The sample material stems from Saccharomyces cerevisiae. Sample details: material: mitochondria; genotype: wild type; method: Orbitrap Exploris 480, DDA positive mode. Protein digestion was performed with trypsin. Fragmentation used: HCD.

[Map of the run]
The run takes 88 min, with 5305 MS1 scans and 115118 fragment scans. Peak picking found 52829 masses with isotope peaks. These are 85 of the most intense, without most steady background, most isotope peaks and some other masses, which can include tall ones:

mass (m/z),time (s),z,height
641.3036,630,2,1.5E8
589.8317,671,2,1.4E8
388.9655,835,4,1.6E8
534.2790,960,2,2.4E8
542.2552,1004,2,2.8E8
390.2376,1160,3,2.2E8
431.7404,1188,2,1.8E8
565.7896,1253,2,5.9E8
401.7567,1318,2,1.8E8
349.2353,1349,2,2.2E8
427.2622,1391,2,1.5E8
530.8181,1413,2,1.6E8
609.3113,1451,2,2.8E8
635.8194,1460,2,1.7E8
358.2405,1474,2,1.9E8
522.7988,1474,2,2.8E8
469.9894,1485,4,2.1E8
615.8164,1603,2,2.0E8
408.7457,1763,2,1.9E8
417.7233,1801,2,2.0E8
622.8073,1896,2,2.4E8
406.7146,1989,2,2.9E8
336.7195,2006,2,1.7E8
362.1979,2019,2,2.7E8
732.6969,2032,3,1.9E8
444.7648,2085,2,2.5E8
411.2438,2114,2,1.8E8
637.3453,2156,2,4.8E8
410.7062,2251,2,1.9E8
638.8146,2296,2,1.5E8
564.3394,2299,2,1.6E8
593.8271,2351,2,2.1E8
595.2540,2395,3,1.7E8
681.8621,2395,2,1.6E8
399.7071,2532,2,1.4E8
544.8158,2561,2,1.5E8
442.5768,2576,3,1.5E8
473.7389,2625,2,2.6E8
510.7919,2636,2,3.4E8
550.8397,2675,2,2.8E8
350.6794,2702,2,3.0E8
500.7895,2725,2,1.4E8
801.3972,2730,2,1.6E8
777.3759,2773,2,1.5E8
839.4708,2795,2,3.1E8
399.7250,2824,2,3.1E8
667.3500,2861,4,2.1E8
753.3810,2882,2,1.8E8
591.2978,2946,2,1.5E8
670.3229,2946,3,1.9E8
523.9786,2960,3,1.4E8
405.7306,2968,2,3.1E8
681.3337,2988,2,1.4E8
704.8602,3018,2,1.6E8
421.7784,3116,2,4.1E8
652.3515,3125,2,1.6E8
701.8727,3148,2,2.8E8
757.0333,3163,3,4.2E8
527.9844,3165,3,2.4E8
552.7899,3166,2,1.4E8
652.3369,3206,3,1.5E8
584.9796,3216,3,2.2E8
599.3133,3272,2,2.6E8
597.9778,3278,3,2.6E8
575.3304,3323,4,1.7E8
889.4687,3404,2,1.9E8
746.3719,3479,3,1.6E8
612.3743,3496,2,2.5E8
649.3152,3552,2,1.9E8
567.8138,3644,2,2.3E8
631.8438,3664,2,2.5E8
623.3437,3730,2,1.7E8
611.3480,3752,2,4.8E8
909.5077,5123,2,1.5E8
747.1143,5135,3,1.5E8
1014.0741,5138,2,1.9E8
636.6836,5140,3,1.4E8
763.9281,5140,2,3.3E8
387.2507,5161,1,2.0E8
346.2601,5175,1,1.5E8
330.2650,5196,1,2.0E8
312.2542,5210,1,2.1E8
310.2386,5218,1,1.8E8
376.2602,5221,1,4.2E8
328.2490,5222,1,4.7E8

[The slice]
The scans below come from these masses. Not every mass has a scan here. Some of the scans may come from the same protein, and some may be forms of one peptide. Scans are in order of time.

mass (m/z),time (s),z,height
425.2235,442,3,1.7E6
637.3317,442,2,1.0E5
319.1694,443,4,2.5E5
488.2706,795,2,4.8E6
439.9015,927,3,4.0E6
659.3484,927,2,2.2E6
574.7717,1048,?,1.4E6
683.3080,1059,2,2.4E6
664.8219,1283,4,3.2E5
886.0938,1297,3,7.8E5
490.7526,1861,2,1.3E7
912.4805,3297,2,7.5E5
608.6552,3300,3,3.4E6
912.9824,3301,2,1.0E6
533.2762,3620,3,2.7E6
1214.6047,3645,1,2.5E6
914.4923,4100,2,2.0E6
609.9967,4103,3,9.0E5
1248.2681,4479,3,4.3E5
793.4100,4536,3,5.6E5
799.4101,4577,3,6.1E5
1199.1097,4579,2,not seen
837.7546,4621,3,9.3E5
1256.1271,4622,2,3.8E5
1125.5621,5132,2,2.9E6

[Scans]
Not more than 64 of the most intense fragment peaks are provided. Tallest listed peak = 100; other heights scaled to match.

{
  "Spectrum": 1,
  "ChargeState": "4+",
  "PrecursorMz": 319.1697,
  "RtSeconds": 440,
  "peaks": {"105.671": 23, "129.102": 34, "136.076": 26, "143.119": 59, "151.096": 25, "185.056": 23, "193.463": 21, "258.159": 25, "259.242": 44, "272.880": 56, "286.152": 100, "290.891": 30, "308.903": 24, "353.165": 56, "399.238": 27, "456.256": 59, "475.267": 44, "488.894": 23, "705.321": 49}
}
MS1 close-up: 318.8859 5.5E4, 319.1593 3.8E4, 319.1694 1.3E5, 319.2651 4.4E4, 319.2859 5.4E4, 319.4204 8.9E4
Peak annotations: y4 at 475.267 | y6 +DD at 705.321 | y6++ at 353.165 | b2 +RE at 286.152 | b3 +L at 399.238 | b4 +G at 456.256 | y1-H2O at 129.102 | a2 at 258.159
Match: RELGIDDGRDK
Match confidence: 99%

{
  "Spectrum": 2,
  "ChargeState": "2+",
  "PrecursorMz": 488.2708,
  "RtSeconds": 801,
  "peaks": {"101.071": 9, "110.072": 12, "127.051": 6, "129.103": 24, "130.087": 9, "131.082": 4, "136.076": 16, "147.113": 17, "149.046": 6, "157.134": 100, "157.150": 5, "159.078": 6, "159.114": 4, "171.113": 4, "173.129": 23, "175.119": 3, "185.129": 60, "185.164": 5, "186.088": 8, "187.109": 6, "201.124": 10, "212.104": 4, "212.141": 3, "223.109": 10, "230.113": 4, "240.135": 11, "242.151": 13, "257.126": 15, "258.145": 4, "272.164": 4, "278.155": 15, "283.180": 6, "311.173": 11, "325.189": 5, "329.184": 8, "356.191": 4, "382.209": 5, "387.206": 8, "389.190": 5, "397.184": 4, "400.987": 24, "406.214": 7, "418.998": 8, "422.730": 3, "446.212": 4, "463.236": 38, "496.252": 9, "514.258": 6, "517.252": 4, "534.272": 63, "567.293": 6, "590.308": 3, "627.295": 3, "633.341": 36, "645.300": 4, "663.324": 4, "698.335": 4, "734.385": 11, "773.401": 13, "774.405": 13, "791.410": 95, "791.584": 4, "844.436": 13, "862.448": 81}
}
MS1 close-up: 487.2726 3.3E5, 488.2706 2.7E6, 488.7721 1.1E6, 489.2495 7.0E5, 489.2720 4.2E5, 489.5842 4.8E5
Peak annotations: y1 +R at 175.119 | y4 +MLD at 534.272 | y6 +KE at 791.410 | b2 +AI at 185.129 | y5-H2O at 645.300 | y6-H2O at 773.401 | y6-H2O++ at 387.206 | b5-H2O++ at 278.155 | a2 at 157.134
Match: AIKEMLDR
Match confidence: 25%

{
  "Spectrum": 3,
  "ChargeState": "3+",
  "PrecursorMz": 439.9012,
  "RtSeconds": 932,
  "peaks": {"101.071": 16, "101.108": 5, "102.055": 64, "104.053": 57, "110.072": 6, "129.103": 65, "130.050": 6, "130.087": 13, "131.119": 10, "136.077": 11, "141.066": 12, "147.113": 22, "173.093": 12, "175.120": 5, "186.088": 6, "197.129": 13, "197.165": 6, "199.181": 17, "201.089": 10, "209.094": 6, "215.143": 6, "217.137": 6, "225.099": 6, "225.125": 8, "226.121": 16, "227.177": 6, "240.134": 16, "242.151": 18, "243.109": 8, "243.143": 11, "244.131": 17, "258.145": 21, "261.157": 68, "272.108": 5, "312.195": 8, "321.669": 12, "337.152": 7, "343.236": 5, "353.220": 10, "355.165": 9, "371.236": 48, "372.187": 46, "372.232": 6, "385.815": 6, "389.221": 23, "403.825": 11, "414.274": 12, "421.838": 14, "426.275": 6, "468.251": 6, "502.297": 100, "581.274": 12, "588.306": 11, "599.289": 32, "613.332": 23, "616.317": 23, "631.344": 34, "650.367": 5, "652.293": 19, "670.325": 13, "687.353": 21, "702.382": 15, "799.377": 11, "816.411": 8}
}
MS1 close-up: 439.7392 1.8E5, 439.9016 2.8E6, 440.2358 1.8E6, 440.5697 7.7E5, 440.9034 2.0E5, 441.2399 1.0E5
Peak annotations: y1 +K at 147.113 | y2 +N at 261.157 | y3 +Q at 389.221 | y4 +L at 502.297 | y5 +E at 631.344 | y6 +A at 702.382 | y7 +N at 816.411 | b2 +KE at 258.145 | b3 +L at 371.236 | b5 +MN at 616.317 | b6 +A at 687.353 | y1-H2O at 129.103 | y1-NH3 at 130.087 | y2-NH3 at 244.131 | y3-NH3 at 372.187 | y4-NH3++ at 243.143 | y5-H2O at 613.332 | b2-H2O at 240.134 | b3-H2O at 353.220 | b5-NH3 at 599.289 | b6-NH3 at 670.325 | b7-NH3 at 799.377 | a1 at 101.108 | a3 at 343.236 | internal AE-CO at 173.093 | internal NA at 186.088 | internal AE at 201.089 | internal LQ at 242.151 | internal QN at 243.109 | immonium Q at 101.071 | immonium E at 102.055 | immonium M at 104.053
Match: KELMNAELQNK
Match confidence: 99%

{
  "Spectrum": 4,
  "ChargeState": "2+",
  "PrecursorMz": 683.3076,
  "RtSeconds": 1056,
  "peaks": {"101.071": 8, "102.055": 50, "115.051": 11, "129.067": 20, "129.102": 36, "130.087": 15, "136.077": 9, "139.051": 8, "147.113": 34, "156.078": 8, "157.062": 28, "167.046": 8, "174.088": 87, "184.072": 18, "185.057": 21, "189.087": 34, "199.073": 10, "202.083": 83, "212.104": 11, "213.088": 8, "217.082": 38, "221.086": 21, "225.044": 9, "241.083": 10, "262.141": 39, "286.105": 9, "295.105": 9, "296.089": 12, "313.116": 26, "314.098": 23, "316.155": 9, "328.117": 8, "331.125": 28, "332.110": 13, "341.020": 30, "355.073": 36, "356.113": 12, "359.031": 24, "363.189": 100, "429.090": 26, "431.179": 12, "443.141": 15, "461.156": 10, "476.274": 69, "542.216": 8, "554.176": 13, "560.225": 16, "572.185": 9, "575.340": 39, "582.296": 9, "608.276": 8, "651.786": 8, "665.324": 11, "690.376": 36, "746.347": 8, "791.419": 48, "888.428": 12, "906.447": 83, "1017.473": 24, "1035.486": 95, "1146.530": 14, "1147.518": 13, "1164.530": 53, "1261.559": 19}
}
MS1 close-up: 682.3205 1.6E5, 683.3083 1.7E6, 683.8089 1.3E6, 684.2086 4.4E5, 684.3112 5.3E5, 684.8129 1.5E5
Peak annotations: y1 +K at 147.113 | y2 +D at 262.141 | y3 +T at 363.189 | y4 +I at 476.274 | y5 +V at 575.340 | y6 +D at 690.376 | y7 +T at 791.419 | y8 +D at 906.447 | y9 +E at 1035.486 | y10 +E at 1164.530 | b2 +NS at 202.083 | b3 +E at 331.125 | y1-H2O at 129.102 | y1-NH3 at 130.087 | y8-H2O at 888.428 | y9-H2O at 1017.473 | y10-H2O at 1146.530 | b2-H2O at 184.072 | b2-NH3 at 185.057 | b3-H2O at 313.116 | b3-NH3 at 314.098 | b4-NH3 at 443.141 | a2 at 174.088 | internal SE-CO at 189.087 | internal SE-H2O at 199.073 | internal SE at 217.082 | internal DTD at 332.110 | internal DTDV at 431.179 | internal SEED at 461.156 | immonium E at 102.055
Match: NSEEDTDVITDK
Match confidence: 99%

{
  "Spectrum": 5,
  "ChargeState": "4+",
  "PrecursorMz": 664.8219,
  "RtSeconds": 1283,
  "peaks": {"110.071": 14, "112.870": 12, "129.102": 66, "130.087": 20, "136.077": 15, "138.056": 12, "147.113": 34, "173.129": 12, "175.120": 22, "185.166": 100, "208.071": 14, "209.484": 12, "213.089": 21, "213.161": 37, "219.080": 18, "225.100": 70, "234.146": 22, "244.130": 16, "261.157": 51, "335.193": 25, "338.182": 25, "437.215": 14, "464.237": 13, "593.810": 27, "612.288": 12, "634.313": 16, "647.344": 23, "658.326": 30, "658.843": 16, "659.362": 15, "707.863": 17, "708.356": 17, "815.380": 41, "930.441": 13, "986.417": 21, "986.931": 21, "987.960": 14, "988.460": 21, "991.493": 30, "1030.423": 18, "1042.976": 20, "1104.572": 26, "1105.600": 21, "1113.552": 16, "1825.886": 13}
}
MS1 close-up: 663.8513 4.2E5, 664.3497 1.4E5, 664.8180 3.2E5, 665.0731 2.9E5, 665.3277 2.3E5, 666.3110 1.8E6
Peak annotations: y1 +K at 147.113 | y2 +N at 261.157 | y10++ at 593.810 | y11++ +E at 658.326 | y12++ +V at 707.863 | y16++ at 930.441 | y17++ +D at 987.960 | y21+++ at 815.380 | b2 +IV at 213.161 | y1-H2O at 129.102 | y1-NH3 at 130.087 | y2-NH3 at 244.130 | a2 at 185.166 | y17++ 13C at 988.460
Match: IVPDEKDTDNDVEPTRDDEIVNK
Match confidence: 90%

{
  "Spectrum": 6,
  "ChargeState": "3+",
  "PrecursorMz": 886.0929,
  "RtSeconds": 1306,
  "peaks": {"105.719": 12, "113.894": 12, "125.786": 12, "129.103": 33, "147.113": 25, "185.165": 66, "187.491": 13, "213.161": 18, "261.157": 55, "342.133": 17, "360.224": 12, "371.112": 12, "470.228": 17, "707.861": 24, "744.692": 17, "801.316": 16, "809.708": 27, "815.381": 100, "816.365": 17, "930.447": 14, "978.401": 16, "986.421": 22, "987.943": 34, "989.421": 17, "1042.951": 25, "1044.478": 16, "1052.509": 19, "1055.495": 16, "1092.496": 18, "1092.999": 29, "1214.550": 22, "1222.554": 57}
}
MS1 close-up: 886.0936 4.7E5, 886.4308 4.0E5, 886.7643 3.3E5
Same neutral mass as scan 5, in a different charge state and at about the same time. Recurring here: that scan's b2, y1, y2, y12++, y16++ and y17++.
Peak annotations: y1 +K at 147.113 | y2 +N at 261.157 | y3 +V at 360.224 | y12++ at 707.861 | y16++ at 930.447 | y17++ +D at 987.943 | y21++ at 1222.554 | b2 +IV at 213.161 | b19++ at 1092.496 | y1-H2O at 129.103 | y7-NH3 at 815.381 | a2 at 185.165 | internal PDE at 342.133 | internal PDEK at 470.228 | b19++ 13C at 1092.999
Match: IVPDEKDTDNDVEPTRDDEIVNK
Match confidence: 90%

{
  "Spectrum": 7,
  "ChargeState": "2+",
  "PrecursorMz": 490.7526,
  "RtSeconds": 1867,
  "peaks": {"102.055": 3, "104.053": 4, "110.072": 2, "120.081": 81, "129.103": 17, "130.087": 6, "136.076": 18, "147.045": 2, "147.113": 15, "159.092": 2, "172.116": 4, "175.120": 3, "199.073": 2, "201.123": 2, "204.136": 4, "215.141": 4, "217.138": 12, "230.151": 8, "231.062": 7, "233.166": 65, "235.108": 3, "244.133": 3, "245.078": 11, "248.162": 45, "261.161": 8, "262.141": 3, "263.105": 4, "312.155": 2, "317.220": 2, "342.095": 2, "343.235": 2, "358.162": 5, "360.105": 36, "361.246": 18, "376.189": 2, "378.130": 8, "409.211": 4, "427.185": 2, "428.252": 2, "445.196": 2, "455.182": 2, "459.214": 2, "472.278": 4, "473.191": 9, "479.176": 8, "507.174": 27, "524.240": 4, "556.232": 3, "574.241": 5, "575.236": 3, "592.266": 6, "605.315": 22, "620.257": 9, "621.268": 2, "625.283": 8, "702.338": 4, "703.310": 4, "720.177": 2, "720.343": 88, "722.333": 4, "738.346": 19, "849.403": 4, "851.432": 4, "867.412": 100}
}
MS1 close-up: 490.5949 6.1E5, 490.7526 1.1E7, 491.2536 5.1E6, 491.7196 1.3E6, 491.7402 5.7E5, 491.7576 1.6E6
Peak annotations: y1 +K at 147.113 | y2 +T at 248.162 | y3 +I at 361.246 | y5 +DE at 605.315 | y6 +D at 720.343 | y7 +F at 867.412 | b2 +IF at 261.161 | b3 +D at 376.189 | b5 +DE at 620.257 | y1-H2O at 129.103 | y1-NH3 at 130.087 | y2-H2O at 230.151 | y3-H2O at 343.235 | y4-H2O at 472.278 | y6-H2O at 702.338 | y6-NH3 at 703.310 | y7-H2O at 849.403 | a2 at 233.166 | a5 at 592.266 | internal IT at 215.141 | internal DD at 231.062 | internal FD-CO at 235.108 | internal DE at 245.078 | internal FD at 263.105 | internal DDE-H2O at 342.095 | internal DEI at 358.162 | internal DDE at 360.105 | internal FDD at 378.130 | internal DDEI at 473.191 | internal FDDE at 507.174 | immonium E at 102.055 | immonium F at 120.081
Match: IFDDEITK
Match confidence: 99%

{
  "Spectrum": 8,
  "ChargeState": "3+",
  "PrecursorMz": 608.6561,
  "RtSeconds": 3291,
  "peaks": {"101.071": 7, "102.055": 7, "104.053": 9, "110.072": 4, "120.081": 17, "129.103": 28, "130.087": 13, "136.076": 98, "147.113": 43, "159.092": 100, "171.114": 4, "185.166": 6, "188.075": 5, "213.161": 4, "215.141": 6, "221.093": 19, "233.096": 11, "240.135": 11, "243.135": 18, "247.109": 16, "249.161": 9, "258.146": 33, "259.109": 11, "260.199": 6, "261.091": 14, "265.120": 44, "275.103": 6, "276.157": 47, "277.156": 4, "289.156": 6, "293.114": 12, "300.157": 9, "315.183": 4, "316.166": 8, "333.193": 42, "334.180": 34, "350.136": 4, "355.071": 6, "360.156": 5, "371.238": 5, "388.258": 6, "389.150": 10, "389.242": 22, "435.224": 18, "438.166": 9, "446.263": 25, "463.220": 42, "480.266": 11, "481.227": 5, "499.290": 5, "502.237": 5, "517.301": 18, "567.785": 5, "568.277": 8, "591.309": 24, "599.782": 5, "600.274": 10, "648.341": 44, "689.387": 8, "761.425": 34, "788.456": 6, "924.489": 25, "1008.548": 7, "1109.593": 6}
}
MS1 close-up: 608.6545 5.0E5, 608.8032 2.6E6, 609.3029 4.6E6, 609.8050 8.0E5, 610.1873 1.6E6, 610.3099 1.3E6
Peak annotations: y1 +K at 147.113 | y6 at 689.387 | y7 +V at 788.456 | y9 +GY at 1008.548 | y10 +T at 1109.593 | b2 +ME at 261.091 | b3 +V at 360.156 | y1-H2O at 129.103 | y1-NH3 at 130.087 | a2 at 233.096 | internal VAE at 300.157 | internal YVA at 334.180 | internal LTGY at 435.224 | internal YVAE at 463.220 | immonium E at 102.055 | immonium M at 104.053 | immonium Y at 136.076
Match: MEVIELTGYVAEDKVK
Match confidence: 90%
Probable co-eluting peptide: EYYLMEQLK/2 at m/z 608.80, with y2 at 260.199 | b2 at 293.114 | y3 at 388.258 | y4 at 517.301 | y5 at 648.341 | y6 at 761.425 | y7 at 924.489

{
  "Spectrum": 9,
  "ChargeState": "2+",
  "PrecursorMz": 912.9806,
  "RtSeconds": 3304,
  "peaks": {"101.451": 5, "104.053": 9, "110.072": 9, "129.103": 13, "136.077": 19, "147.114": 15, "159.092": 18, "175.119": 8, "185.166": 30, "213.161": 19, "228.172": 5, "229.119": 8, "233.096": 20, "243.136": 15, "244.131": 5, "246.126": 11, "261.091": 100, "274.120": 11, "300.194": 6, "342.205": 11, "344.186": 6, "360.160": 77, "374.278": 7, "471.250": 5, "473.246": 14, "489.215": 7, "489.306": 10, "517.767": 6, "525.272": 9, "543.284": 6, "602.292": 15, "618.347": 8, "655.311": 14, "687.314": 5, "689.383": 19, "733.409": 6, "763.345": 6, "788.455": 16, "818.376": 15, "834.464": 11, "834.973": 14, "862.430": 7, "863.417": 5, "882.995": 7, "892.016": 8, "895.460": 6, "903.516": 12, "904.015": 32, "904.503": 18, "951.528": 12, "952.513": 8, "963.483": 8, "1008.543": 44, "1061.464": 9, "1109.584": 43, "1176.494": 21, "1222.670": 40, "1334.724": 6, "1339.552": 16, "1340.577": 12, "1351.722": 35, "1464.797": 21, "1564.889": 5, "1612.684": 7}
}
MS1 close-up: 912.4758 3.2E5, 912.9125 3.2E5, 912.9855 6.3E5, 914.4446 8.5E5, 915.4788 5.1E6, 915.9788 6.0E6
Peak annotations: y1 +K at 147.114 | y3 +KV at 374.278 | y4 +D at 489.306 | y5 +E at 618.347 | y6 +A at 689.383 | y7 +V at 788.455 | y8 +Y at 951.528 | y9 +G at 1008.543 | y10 +T at 1109.584 | y11 +L at 1222.670 | y12 +E at 1351.722 | y13 +I at 1464.797 | b2 +ME at 261.091 | b3 +V at 360.160 | b4 +I at 473.246 | b5 +E at 602.292 | y1-H2O at 129.103 | y2-H2O at 228.172 | a2 at 233.096 | internal VI-CO at 185.166 | internal VI at 213.161 | internal EV at 229.119 | internal IE at 243.136 | internal DK at 244.131 | internal EVI at 342.205 | internal ELT at 344.186 | internal EVIE at 471.250 | immonium M at 104.053 | immonium Y at 136.077
Match: MEVIELTGYVAEDKVK as its M+1 isotope
Match confidence: 99%

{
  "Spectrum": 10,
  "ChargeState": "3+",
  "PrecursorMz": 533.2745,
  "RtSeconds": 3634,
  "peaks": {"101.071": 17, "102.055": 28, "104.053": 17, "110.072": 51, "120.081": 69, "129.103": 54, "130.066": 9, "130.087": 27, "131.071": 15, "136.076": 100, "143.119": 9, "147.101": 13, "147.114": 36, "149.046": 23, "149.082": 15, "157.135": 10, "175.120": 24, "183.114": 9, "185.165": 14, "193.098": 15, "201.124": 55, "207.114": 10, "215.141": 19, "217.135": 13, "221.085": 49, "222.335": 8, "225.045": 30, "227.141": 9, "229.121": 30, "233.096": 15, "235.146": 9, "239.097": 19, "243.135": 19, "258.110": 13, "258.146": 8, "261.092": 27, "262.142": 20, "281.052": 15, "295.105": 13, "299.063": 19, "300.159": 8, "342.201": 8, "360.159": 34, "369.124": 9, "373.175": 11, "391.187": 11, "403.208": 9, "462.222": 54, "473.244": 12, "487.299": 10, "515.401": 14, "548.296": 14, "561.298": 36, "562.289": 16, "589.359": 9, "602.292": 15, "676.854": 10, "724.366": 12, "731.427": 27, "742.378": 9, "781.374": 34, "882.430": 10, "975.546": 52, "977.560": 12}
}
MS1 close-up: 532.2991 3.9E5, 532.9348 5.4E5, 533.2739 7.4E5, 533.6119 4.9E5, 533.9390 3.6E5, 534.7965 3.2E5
Peak annotations: y1 +K at 147.114 | y2 +D at 262.142 | y3 +E at 391.187 | y4 +A at 462.222 | y5 +V at 561.298 | y6 +Y at 724.366 | y7 +G at 781.374 | y8 +T at 882.430 | b2 +ME at 261.092 | b3 +V at 360.159 | b4 +I at 473.244 | b5 +E at 602.292 | y1-H2O at 129.103 | y1-NH3 at 130.087 | y3-H2O at 373.175 | a2 at 233.096 | internal VAE at 300.159 | immonium E at 102.055 | immonium M at 104.053 | immonium Y at 136.076
Match: MEVIELTGYVAEDK as its M+1 isotope
Match confidence: 90%

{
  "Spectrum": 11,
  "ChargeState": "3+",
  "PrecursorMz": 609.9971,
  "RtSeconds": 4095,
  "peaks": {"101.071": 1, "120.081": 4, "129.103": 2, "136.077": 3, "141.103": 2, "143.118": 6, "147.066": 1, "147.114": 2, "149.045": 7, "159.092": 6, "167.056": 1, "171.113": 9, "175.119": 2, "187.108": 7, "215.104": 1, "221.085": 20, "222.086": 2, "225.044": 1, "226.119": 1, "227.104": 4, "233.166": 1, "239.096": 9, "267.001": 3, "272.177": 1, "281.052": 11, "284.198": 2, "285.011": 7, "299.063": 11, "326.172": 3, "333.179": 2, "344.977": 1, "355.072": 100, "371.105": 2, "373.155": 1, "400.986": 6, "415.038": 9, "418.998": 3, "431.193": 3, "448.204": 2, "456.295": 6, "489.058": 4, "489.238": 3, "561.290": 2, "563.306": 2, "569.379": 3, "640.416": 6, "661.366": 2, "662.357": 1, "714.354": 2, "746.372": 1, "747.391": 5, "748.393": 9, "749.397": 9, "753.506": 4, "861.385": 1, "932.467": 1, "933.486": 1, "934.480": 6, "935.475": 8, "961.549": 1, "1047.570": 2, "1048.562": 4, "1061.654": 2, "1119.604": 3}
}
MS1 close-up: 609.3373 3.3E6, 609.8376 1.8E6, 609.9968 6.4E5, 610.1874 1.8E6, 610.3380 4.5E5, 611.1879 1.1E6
Peak annotations: y1 +R at 175.119 | y4 +PIA at 456.295 | y5 +L at 569.379 | y6 +A at 640.416 | y7 +L at 753.506 | b2 +DV at 215.104 | y10-CH4SO at 1061.654 | a2 at 187.108 | immonium Q at 101.071 | immonium Y at 136.077
Match: DVPEVYPQM(+15.99)LALPIAR
Match confidence: 90%
Probable co-eluting peptide: VALWSVLDADK/2 at m/z 608.83, with y1 at 147.114 | b2 at 171.113 | b3 at 284.198 | y3 at 333.179 | y4 at 448.204 | y5 at 561.290 | y7 at 747.391

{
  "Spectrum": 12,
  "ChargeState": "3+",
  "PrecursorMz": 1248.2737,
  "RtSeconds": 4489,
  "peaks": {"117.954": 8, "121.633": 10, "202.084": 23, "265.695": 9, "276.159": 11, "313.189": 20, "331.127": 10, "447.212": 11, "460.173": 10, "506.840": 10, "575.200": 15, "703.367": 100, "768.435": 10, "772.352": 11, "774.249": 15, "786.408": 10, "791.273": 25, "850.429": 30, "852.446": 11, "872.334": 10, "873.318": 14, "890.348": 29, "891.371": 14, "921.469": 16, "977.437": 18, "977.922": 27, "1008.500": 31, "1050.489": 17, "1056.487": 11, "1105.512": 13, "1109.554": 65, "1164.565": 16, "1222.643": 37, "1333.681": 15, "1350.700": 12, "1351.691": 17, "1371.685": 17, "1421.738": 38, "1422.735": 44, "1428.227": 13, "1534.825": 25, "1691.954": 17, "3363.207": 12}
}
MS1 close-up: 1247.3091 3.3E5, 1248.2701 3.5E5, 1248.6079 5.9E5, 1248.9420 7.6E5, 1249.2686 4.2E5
Peak annotations: y2 +EK at 276.159 | y6 at 703.367 | y7 +F at 850.429 | y8 +A at 921.469 | y9 +S at 1008.500 | y10 +T at 1109.554 | y11 +I at 1222.643 | y12 +Q at 1350.700 | y13 +A at 1421.738 | y14 +L at 1534.825 | b2 +NS at 202.084 | b3 +E at 331.127 | b4 +E at 460.173 | b5 +D at 575.200 | b7 +TD at 791.273 | b8 +V at 890.348 | y12-NH3 at 1333.681 | b7-NH3 at 774.249 | b8-H2O at 872.334 | b8-NH3 at 873.318 | internal LAQ at 313.189 | y13 13C at 1422.735
Match: NSEEDTDVITDKNDVYDVGVLAQITSAFPSKDEK
Match confidence: 90%

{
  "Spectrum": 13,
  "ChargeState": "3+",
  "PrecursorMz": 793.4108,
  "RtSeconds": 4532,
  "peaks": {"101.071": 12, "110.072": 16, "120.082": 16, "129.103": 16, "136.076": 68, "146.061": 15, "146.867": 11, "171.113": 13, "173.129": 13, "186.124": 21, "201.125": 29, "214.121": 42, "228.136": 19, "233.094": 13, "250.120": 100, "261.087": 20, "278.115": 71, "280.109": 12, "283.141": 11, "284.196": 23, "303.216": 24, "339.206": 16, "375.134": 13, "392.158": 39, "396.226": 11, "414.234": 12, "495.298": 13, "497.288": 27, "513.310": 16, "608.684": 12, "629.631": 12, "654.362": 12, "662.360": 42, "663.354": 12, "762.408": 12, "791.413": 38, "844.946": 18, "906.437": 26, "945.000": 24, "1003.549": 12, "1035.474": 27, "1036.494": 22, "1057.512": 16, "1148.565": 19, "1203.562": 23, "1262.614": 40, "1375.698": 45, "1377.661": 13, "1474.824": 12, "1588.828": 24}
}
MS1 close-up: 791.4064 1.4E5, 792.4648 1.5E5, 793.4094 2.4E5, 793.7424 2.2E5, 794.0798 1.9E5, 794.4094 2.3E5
Peak annotations: y2 +RK at 303.216 | y5 +PFD at 662.360 | y6 +E at 791.413 | y7 +D at 906.437 | y8 +E at 1035.474 | y9 +L at 1148.565 | y10 +N at 1262.614 | y11 +L at 1375.698 | y13 +NV at 1588.828 | b2 +NY at 278.115 | b3 +N at 392.158 | y1-H2O at 129.103 | b2-NH3 at 261.087 | b3-NH3 at 375.134 | a2 at 250.120 | internal SL-CO at 173.129 | internal NV-CO at 186.124 | internal SL at 201.125 | internal NV at 214.121 | internal LN at 228.136 | internal NVSL at 414.234 | immonium F at 120.082 | immonium Y at 136.076
Match: NYNVSLVNVLNLEDEPFDRK
Match confidence: 99%

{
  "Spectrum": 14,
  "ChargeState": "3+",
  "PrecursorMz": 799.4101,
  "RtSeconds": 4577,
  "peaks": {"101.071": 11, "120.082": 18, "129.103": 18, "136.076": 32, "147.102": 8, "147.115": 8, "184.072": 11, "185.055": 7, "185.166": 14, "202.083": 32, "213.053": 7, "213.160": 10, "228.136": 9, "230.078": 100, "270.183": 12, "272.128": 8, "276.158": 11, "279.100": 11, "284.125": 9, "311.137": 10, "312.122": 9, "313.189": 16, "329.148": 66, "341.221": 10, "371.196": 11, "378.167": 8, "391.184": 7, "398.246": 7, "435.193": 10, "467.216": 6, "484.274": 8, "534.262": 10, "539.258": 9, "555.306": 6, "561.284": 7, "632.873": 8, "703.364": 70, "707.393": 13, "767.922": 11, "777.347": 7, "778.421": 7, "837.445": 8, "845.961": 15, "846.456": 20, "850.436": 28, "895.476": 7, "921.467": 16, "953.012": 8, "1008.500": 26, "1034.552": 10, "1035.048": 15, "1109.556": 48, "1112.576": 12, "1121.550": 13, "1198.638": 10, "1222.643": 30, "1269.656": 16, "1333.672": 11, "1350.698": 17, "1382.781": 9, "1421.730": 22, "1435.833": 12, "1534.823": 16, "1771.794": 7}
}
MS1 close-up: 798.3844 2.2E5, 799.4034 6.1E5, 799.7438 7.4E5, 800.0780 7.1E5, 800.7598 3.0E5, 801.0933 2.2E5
Relative to scan 12, the neutral mass is about 1346.59 Da lighter. Recurring here: that scan's y7, y8, y9, y10, y11, y12, y13 and y14.
Peak annotations: y1 +K at 147.115 | y2 +E at 276.158 | y3 +D at 391.184 | y6 +PSK at 703.364 | y7 +F at 850.436 | y8 +A at 921.467 | y9 +S at 1008.500 | y10 +T at 1109.556 | y11 +I at 1222.643 | y12 +Q at 1350.698 | y13 +A at 1421.730 | y14 +L at 1534.823 | y14++ at 767.922 | y16++ +GV at 845.961 | y17++ +V at 895.476 | y18++ +D at 953.012 | y19++ +Y at 1034.552 | b2 +ND at 230.078 | b3 +V at 329.148 | y1-H2O at 129.103 | y12-NH3 at 1333.672 | y16-NH3++ at 837.445 | b2-NH3 at 213.053 | b3-H2O at 311.137 | b3-NH3 at 312.122 | b12-H2O at 1269.656 | a2 at 202.083 | internal VL-CO at 185.166 | internal VL at 213.160 | internal GVL at 270.183 | internal DVG at 272.128 | internal YD at 279.100 | internal LAQ at 313.189 | internal GVLA at 341.221 | internal DVGV at 371.196 | internal DVY at 378.167 | internal YDVG at 435.193 | immonium Q at 101.071 | immonium F at 120.082 | immonium Y at 136.076 | y16++ 13C at 846.456 | y19++ 13C at 1035.048
Match: NDVYDVGVLAQITSAFPSKDEK
Match confidence: 99%

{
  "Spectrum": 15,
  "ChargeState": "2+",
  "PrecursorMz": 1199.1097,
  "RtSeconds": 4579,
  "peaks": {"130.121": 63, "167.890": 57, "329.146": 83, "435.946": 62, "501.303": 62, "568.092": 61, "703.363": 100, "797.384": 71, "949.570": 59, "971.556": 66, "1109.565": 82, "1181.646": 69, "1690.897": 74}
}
Peak annotations: y6 at 703.363 | y10 at 1109.565 | y16 at 1690.897 | b3 +NDV at 329.146
Match: NDVYDVGVLAQITSAFPSKDEK as its M+1 isotope
Match confidence: 60%

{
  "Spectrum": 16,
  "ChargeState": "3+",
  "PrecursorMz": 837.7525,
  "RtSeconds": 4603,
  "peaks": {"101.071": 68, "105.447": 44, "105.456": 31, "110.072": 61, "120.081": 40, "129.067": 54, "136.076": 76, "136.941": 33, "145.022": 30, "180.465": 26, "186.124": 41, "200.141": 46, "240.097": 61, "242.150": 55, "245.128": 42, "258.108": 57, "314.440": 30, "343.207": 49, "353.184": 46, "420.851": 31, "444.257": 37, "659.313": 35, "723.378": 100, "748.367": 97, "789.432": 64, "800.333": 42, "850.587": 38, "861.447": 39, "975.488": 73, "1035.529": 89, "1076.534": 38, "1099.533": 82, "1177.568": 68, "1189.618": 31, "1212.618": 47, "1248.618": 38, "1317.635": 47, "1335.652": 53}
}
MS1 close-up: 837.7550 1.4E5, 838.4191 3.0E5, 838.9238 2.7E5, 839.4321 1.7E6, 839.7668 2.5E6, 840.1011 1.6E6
Peak annotations: y3 +PAR at 343.207 | y6 +FEE at 748.367 | y7 +I at 861.447 | y8 +N at 975.488 | y9 +T at 1076.534 | y11 +AT at 1248.618 | y12 +S at 1335.652 | b2 +EQ at 258.108 | b2-H2O at 240.097 | b3-H2O at 353.184 | b13-NH3 at 1317.635 | internal QI at 242.150 | immonium Q at 101.071 | immonium F at 120.081
Match: EQIATFSASIQSATTNIFEEPAR
Match confidence: 90%

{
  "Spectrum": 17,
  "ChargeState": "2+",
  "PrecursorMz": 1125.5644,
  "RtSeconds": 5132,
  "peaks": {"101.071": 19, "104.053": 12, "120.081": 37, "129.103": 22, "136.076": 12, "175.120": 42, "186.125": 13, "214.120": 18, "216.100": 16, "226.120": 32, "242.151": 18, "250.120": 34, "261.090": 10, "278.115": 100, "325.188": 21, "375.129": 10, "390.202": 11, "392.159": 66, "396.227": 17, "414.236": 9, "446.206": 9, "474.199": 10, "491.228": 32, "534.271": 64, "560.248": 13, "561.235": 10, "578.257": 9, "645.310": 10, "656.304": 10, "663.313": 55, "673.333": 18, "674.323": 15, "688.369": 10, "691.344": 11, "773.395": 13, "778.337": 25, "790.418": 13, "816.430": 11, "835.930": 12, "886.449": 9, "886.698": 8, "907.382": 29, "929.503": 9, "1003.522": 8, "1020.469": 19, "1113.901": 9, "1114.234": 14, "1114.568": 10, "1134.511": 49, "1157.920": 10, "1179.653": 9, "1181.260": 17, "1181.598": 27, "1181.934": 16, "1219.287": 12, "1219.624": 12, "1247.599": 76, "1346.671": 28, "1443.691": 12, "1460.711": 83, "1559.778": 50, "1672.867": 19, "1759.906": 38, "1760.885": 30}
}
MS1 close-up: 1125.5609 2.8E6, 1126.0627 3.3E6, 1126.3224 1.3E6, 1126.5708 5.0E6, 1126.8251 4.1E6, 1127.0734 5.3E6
Compared with scan 13, this peptide measures about 128.10 Da lighter. Recurring here: scan 13's b2 and b3. Moved by the same mass: scan 13's y2 to 175.120 (y1 here), y5 to 534.271 (y4 here), y6 to 663.313 (y5 here), y7 to 778.337 (y6 here), y8 to 907.382 (y7 here).
Peak annotations: y1 +R at 175.120 | y4 +PFD at 534.271 | y5 +E at 663.313 | y6 +D at 778.337 | y7 +E at 907.382 | y8 +L at 1020.469 | y9 +N at 1134.511 | y10 +L at 1247.599 | y11 +V at 1346.671 | y12 +N at 1460.711 | y13 +V at 1559.778 | y14 +L at 1672.867 | y15 +S at 1759.906 | b2 +NY at 278.115 | b3 +N at 392.159 | b4 +V at 491.228 | b5 +S at 578.257 | b6 +L at 691.344 | b7 +V at 790.418 | b9 +NV at 1003.522 | y12-NH3 at 1443.691 | b2-NH3 at 261.090 | b3-NH3 at 375.129 | b4-NH3 at 474.199 | b5-H2O at 560.248 | b5-NH3 at 561.235 | b6-H2O at 673.333 | b6-NH3 at 674.323 | b8-H2O at 886.449 | a2 at 250.120 | internal NV-CO at 186.125 | internal NV at 214.120 | internal NVSL at 414.236 | immonium F at 120.081 | immonium Y at 136.076
Match: NYNVSLVNVLNLEDEPFDR
Match confidence: 99%

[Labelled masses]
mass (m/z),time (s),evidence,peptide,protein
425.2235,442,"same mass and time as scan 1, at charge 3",RELGIDDGRDK,PIM1
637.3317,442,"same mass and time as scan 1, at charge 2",RELGIDDGRDK,PIM1
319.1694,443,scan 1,RELGIDDGRDK,PIM1
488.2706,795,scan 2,AIKEMLDR (only a guess),"PIM1, if the peptide is right"
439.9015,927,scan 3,KELMNAELQNK,PIM1
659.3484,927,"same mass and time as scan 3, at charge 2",KELMNAELQNK,PIM1
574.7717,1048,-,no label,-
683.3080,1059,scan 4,NSEEDTDVITDK,PIM1
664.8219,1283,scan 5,IVPDEKDTDNDVEPTRDDEIVNK,PIM1
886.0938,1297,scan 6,IVPDEKDTDNDVEPTRDDEIVNK,PIM1
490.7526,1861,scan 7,IFDDEITK,PIM1
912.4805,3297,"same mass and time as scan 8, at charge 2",MEVIELTGYVAEDKVK,PIM1
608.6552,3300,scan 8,MEVIELTGYVAEDKVK,PIM1
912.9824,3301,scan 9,MEVIELTGYVAEDKVK as its M+1 isotope,PIM1
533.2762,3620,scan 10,MEVIELTGYVAEDK as its M+1 isotope,PIM1
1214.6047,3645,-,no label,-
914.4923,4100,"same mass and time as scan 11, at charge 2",DVPEVYPQM(+15.99)LALPIAR,PIM1
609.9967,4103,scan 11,DVPEVYPQM(+15.99)LALPIAR,PIM1
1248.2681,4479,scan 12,NSEEDTDVITDKNDVYDVGVLAQITSAFPSKDEK,PIM1
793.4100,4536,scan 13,NYNVSLVNVLNLEDEPFDRK,PIM1
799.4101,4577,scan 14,NDVYDVGVLAQITSAFPSKDEK,PIM1
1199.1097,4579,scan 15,NDVYDVGVLAQITSAFPSKDEK as its M+1 isotope (uncertain),"PIM1, if the peptide is right"
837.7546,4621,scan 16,EQIATFSASIQSATTNIFEEPAR,PIM1
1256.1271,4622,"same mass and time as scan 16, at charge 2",EQIATFSASIQSATTNIFEEPAR,PIM1
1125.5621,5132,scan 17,NYNVSLVNVLNLEDEPFDR,PIM1

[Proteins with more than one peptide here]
- Scans 1, 3, 4, 5, 6, 7, 8, 9, 10, 11, 12, 13, 14, 16 and 17: 13 peptides of Lon protease homolog, mitochondrial (PIM1, P36775). These scans cover residues 113-135, 174-189, 229-262, 372-391, 418-440, 478-488, 515-525, 546-553 and 763-778 of its 1133 residues. Scans 2 and 15 may belong here too.